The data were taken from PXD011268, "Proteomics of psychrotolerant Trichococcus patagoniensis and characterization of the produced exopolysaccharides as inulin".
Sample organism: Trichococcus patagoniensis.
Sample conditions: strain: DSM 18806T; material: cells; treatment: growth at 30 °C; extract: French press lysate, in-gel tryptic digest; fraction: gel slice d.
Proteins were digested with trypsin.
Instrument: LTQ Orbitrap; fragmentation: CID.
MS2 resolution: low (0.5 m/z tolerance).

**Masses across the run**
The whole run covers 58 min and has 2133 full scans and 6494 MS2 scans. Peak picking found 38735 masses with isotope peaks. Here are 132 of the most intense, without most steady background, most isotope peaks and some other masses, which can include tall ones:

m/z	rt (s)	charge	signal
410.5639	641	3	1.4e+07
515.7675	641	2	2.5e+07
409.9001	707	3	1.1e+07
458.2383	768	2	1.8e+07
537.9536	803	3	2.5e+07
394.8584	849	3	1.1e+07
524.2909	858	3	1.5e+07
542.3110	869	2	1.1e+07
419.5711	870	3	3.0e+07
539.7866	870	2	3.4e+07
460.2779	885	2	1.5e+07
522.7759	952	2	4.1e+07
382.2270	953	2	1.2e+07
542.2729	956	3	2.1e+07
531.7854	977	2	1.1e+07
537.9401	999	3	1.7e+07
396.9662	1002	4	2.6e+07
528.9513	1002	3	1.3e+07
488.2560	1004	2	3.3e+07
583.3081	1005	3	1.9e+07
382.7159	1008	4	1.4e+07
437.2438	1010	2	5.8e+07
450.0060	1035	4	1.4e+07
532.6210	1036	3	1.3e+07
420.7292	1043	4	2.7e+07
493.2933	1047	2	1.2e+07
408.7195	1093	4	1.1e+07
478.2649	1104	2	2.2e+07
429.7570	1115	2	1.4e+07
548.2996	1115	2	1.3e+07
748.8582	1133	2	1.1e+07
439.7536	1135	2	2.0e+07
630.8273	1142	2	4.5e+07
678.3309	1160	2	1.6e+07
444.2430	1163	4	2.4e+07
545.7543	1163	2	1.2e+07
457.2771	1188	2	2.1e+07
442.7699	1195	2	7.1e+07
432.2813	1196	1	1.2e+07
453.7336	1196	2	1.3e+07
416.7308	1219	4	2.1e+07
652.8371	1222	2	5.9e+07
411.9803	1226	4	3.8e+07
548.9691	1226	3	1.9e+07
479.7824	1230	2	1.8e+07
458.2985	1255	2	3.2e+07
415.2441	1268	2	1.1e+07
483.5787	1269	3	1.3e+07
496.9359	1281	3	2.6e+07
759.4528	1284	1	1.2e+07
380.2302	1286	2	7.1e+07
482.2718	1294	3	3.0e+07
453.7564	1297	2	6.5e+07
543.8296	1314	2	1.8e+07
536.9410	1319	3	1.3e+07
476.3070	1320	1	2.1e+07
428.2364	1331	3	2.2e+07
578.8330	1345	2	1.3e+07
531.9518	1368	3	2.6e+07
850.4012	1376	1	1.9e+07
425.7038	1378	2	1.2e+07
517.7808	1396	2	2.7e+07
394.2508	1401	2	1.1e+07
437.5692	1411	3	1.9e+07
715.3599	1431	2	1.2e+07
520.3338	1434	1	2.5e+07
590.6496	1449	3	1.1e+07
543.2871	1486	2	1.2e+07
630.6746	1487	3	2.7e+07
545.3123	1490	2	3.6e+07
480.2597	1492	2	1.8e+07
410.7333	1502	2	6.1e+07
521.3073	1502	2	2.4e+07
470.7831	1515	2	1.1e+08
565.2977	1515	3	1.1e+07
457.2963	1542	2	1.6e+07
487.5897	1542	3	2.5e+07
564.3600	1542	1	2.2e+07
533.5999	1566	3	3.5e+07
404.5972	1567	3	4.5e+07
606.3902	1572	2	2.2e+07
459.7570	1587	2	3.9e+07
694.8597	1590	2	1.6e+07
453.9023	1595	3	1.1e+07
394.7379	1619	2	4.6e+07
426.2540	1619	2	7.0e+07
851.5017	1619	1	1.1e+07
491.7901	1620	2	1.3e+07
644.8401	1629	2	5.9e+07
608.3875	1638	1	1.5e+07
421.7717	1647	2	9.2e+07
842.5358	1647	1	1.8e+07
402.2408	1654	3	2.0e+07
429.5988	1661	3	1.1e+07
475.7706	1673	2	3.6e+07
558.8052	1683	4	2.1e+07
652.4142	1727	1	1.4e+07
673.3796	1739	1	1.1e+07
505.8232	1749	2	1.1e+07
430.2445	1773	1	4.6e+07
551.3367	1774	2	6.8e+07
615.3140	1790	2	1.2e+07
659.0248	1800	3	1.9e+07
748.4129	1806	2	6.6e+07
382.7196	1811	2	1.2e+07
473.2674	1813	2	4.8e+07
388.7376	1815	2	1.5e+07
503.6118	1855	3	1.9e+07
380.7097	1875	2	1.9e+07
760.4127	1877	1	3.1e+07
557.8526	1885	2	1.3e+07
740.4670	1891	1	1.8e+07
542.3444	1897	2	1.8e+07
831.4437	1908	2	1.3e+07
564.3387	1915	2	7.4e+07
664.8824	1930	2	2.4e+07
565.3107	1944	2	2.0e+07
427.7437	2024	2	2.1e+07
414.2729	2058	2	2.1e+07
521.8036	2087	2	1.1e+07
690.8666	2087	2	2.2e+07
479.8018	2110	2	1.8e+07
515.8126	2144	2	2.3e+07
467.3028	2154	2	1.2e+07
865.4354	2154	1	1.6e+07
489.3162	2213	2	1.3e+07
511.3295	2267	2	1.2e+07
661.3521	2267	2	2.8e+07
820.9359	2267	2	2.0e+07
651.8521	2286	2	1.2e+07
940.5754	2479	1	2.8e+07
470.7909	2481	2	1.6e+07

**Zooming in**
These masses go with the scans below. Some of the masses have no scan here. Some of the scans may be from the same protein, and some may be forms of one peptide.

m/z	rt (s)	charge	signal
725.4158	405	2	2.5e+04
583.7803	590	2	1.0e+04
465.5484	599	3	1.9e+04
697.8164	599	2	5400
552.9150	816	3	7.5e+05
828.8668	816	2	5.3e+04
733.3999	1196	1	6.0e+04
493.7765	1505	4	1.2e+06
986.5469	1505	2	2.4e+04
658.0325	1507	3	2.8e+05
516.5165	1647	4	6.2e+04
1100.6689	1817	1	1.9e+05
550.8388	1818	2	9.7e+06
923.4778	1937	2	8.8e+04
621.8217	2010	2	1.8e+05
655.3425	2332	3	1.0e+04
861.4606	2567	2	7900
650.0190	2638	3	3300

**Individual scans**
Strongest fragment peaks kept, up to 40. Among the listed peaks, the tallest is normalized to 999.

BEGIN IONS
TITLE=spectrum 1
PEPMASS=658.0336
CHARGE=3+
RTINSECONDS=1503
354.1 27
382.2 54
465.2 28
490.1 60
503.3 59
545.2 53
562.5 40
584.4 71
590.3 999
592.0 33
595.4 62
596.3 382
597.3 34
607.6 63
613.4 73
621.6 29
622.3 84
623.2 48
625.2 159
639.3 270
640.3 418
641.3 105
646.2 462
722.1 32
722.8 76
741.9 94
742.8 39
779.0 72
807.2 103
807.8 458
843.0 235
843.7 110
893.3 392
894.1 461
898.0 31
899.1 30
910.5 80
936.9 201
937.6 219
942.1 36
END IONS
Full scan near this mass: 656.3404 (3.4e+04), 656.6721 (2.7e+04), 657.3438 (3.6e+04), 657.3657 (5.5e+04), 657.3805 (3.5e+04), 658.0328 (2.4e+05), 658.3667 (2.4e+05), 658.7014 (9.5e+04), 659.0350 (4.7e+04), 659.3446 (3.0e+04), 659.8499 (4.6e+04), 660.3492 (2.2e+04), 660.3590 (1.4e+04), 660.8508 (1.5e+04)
Leading candidate: VSTAGLQILAKREDQNTK, 0.90
Protein: V/A-type H+-transporting ATPase subunit K (C8U37_101250, A0A2T5IRF5)
Ions assigned:
ion	m/z
y14++	807.8
b7-NH3	640.3
y16++	893.3
y16+++	596.3
b7-H2O	639.3
y15++	843.0
y17++	936.9
y17+++	625.2
b7-NH3 isotope	641.3
b14++	741.9
y13++	779.0
y4	490.1
y9++	545.2

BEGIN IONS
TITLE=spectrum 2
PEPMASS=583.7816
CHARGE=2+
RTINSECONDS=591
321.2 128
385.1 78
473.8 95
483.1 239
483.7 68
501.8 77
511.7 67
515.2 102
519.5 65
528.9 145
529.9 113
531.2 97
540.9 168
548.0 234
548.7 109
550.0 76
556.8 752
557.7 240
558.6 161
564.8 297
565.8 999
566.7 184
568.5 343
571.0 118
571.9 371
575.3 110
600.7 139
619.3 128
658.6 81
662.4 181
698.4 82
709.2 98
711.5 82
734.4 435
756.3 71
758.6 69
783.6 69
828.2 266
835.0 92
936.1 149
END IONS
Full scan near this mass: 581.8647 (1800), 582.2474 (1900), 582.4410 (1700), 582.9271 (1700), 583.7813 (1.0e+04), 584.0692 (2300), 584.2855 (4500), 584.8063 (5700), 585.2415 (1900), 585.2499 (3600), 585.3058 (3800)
Leading candidate: ETTTDANLSSK, 0.99
Protein: Uncharacterized protein (C8U37_11086, A0A2T5IK30)
Ions assigned:
ion	m/z
y7	734.4
y3	321.2
b6 or y6	619.3
y10++	519.5

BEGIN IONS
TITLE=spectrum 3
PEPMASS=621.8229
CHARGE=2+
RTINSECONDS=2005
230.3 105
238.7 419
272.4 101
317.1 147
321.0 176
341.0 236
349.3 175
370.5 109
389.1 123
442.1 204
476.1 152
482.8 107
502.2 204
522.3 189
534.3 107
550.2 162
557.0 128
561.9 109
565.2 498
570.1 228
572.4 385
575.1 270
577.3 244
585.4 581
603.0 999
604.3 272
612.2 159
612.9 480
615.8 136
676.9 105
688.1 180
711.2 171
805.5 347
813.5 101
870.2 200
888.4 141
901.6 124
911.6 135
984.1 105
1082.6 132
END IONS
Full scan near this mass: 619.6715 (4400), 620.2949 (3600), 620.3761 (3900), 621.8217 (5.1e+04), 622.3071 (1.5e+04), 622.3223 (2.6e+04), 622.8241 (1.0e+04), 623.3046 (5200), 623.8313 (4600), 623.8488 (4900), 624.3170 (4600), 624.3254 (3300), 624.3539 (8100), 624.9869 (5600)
Leading candidate: no confident match

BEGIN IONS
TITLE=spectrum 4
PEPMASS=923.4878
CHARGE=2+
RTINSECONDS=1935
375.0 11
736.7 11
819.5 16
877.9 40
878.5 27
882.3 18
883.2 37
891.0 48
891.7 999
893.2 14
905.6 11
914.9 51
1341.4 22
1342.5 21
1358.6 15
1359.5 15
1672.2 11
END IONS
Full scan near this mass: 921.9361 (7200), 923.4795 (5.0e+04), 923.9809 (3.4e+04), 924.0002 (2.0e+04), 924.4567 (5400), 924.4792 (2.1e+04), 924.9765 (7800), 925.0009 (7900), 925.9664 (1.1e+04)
Leading candidate: M[+15.9949]NLIPTVIEQSSRGER, 0.90
Protein: ATP-dependent Clp protease proteolytic subunit (clpP, A0A2T5IN87)
Ions assigned:
ion	m/z
y7	819.5

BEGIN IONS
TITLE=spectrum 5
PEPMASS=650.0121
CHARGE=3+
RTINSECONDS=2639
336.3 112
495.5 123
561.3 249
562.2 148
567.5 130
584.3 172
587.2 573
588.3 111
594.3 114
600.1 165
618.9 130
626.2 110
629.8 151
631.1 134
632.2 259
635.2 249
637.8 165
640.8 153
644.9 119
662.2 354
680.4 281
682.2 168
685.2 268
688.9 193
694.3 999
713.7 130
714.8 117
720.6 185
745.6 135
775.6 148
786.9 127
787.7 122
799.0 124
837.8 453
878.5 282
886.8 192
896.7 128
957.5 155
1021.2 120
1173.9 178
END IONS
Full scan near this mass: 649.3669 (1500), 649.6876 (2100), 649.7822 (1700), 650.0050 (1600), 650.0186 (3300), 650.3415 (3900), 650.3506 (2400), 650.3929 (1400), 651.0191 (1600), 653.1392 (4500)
Leading candidate: TNNMKDGIVSLITGETVR, 0.90
Protein: Pyruvate kinase (C8U37_10753, A0A2T5ILI6)
Ions assigned:
ion	m/z
b13++	694.3
b11++	587.2
b16++	837.8
y6	662.2
b17-H2O++	878.5
y13++	680.4
y5	561.3
y7	775.6
y11++	594.3

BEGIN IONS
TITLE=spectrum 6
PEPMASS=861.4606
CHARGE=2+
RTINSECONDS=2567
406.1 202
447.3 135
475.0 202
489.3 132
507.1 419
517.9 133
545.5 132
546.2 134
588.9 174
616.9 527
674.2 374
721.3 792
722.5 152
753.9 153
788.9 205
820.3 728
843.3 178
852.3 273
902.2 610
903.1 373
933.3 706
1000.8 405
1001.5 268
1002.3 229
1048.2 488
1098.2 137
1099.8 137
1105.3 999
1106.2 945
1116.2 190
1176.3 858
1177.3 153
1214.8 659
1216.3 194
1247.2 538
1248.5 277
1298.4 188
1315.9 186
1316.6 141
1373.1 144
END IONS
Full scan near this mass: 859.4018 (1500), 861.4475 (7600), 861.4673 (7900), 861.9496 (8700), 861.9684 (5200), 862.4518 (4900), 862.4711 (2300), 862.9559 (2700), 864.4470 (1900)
Leading candidate: VDIFAAGDIVDVTGTTK, 0.99
Protein: Large ribosomal subunit protein uL3 (rplC, A0A2T5IPA3)
Ions assigned:
ion	m/z
y11	1105.3
y12	1176.3
y7	721.3
y8	820.3
y9	933.3
b9	902.2
y13	1247.2
b6	616.9
y10	1048.2
y5	507.1
b7	674.2
b9 isotope	903.1
p-H2O++	852.3
b10	1001.5
b4	475.0
y4	406.1
b11	1116.2
b13-H2O	1298.4
y12 isotope	1177.3
y7 isotope	722.5
b13	1316.6
b5	546.2

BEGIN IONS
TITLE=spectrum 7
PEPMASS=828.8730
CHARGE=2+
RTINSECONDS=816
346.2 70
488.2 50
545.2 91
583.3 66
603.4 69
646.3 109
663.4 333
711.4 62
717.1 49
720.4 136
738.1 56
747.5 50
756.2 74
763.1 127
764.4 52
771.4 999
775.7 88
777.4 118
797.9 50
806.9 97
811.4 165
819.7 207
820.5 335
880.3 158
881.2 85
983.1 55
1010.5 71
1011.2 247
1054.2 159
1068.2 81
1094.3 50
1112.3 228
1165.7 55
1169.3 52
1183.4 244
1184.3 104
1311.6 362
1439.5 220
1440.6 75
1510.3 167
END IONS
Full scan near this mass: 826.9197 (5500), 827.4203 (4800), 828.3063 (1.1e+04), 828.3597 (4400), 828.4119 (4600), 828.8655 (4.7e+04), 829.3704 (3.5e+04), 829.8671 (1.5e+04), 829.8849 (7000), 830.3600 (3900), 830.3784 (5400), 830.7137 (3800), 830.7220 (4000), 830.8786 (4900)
Leading candidate: DTDRDNYMTAQQAK, 0.99
Protein: ATP-dependent Clp protease proteolytic subunit (clpP, A0A2T5IN87)
Ions assigned:
ion	m/z
y13++	771.4
b11	1311.6
y11++	663.4
b8	1011.2
b10	1183.4
b9	1112.3
b12	1439.5
p-H2O++	819.7
b13	1510.3
y9	1054.2
b7	880.3
b12++	720.4
y7	777.4
y6	646.3
b10 isotope	1184.3
y5	545.2
b7 isotope	881.2
y3	346.2
b5	603.4
y10	1169.3
b9-H2O	1094.3
b4	488.2
b6	717.1

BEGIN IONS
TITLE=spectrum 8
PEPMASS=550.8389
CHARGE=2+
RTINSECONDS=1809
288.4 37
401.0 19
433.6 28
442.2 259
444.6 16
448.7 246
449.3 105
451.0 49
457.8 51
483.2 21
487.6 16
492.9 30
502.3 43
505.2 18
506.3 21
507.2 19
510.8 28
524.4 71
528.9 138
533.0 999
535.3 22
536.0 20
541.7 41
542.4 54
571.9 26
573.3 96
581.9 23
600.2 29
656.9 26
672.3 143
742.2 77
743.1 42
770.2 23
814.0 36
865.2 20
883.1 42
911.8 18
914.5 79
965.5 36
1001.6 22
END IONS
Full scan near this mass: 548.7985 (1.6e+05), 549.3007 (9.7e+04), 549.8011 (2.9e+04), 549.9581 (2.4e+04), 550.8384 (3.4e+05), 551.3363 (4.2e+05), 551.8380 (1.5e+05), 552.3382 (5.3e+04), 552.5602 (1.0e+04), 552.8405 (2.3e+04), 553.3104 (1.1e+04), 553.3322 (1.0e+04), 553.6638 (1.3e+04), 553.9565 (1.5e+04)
Leading candidate: VSTAGLQILAK, 0.99
Protein: V/A-type H+-transporting ATPase subunit K (C8U37_101250, A0A2T5IRF5)
Ions assigned:
ion	m/z
y9-H2O++	448.7
b6	528.9
b9	883.1
p-H2O++	541.7
b7	656.9
b8	770.2
b9-H2O	865.2

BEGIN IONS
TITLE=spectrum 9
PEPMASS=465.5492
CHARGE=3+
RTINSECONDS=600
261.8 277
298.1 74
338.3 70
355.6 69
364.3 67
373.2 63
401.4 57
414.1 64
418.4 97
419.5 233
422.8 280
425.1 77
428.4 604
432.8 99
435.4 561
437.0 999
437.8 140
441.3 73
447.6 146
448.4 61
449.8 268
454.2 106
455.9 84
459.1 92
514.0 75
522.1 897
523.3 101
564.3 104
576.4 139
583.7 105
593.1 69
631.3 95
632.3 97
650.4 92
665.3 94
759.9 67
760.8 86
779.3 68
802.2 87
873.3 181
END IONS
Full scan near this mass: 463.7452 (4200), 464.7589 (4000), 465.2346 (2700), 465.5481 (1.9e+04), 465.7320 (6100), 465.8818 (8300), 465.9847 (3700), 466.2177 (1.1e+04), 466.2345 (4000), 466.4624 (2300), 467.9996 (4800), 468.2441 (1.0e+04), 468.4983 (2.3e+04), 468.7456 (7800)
Leading candidate: SERNEEGAPSYR, 0.99
Protein: Cell division protein SepF (sepF, A0A2T5IR44)
Ions assigned:
ion	m/z
b8++	437.0
y4	522.1
b8-H2O++	428.4
y4++	261.8
b8	873.3
y4 isotope	523.3
a4	459.1
b7	802.2
y3	425.1
y2	338.3
y5	593.1
y7	779.3
b6-H2O++	364.3
b7++	401.4

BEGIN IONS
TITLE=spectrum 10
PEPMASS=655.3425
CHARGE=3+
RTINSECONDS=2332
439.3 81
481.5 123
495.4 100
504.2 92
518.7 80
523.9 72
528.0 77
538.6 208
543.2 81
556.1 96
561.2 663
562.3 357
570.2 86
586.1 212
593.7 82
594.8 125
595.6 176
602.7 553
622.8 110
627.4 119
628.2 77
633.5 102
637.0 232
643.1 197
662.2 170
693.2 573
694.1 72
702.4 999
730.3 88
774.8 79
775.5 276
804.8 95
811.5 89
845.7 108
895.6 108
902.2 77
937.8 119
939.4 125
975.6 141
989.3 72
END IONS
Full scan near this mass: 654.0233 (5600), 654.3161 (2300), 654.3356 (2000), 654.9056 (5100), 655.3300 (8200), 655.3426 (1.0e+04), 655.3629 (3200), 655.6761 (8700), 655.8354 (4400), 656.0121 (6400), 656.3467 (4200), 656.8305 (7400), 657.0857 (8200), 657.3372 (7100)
Against scan 5, the neutral mass is about 15.99 Da heavier. Recurring here: scan 5's y5, y6 and y7. Moved by the same mass, divided by the ion's charge: that scan's b11++ to 595.6, b13++ to 702.4.
Leading candidate: TNNM[+15.9949]KDGIVSLITGETVR, 0.99
Protein: Pyruvate kinase (C8U37_10753, A0A2T5ILI6)
Ions assigned:
ion	m/z
b13++	702.4
y5	561.2
y7	775.5
b10++	538.6
b11++	595.6
y6	662.2
y9	975.6
y12++	622.8
b17++	895.6
b9++	495.4
y4	504.2
y5-H2O	543.2
b9	989.3

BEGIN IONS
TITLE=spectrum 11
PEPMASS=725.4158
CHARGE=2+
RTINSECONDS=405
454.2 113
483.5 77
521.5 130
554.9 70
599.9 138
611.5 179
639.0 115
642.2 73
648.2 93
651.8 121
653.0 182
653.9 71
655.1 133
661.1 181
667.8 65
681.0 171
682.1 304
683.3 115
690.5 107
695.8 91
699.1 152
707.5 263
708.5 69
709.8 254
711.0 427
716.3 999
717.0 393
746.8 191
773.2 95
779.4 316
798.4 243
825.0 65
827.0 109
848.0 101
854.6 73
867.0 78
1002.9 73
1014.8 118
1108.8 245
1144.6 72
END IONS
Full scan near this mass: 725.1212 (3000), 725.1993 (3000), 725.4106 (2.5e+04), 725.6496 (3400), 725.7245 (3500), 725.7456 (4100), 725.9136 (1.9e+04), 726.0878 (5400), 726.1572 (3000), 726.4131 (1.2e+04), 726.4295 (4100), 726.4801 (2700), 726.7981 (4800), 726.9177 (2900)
Leading candidate: EVLSNKPAKGHAAK, 0.99
Protein: Large ribosomal subunit protein uL3 (rplC, A0A2T5IPA3)
Ions assigned:
ion	m/z
p-H2O++	716.3
y8	779.4
y7	682.1
y11	1108.8
y13++	661.1
y6	611.5
y7 isotope	683.3
y5	483.5
b11-NH3	1144.6
y11++	554.9

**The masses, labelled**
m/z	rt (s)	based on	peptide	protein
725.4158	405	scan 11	EVLSNKPAKGHAAK	rplC
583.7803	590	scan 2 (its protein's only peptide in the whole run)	ETTTDANLSSK	Uncharacterized protein (A0A2T5IK30) (rests on one peptide)
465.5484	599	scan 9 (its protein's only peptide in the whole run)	SERNEEGAPSYR	sepF (rests on one peptide)
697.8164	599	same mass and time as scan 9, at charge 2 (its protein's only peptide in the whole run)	SERNEEGAPSYR	sepF (rests on one peptide)
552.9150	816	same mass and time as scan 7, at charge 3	DTDRDNYMTAQQAK	clpP
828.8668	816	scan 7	DTDRDNYMTAQQAK	clpP
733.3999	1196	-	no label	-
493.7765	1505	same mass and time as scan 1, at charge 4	VSTAGLQILAKREDQNTK	V/A-type H+-transporting ATPase subunit K (A0A2T5IRF5)
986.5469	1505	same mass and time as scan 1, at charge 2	VSTAGLQILAKREDQNTK	V/A-type H+-transporting ATPase subunit K (A0A2T5IRF5)
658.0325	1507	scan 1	VSTAGLQILAKREDQNTK	V/A-type H+-transporting ATPase subunit K (A0A2T5IRF5)
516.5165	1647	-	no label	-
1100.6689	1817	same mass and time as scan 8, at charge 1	VSTAGLQILAK	V/A-type H+-transporting ATPase subunit K (A0A2T5IRF5)
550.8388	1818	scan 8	VSTAGLQILAK	V/A-type H+-transporting ATPase subunit K (A0A2T5IRF5)
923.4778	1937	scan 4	M[+15.9949]NLIPTVIEQSSRGER	clpP
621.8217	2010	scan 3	no label	-
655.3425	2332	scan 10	TNNM[+15.9949]KDGIVSLITGETVR	Pyruvate kinase (A0A2T5ILI6)
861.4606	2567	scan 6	VDIFAAGDIVDVTGTTK	rplC
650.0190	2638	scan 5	TNNMKDGIVSLITGETVR	Pyruvate kinase (A0A2T5ILI6)

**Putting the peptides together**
- Scans 1 and 8: 2 peptides of V/A-type H+-transporting ATPase subunit K (C8U37_101250, A0A2T5IRF5). These scans cover residues 118-135 of its 161 residues.
- Scans 4 and 7: 2 peptides of ATP-dependent Clp protease proteolytic subunit (clpP, A0A2T5IN87). These scans cover residues 1-16 and 168-181 of its 197 residues.
- Scans 6 and 11: 2 peptides of Large ribosomal subunit protein uL3 (rplC, A0A2T5IPA3). These scans cover residues 58-71 and 99-115 of its 212 residues.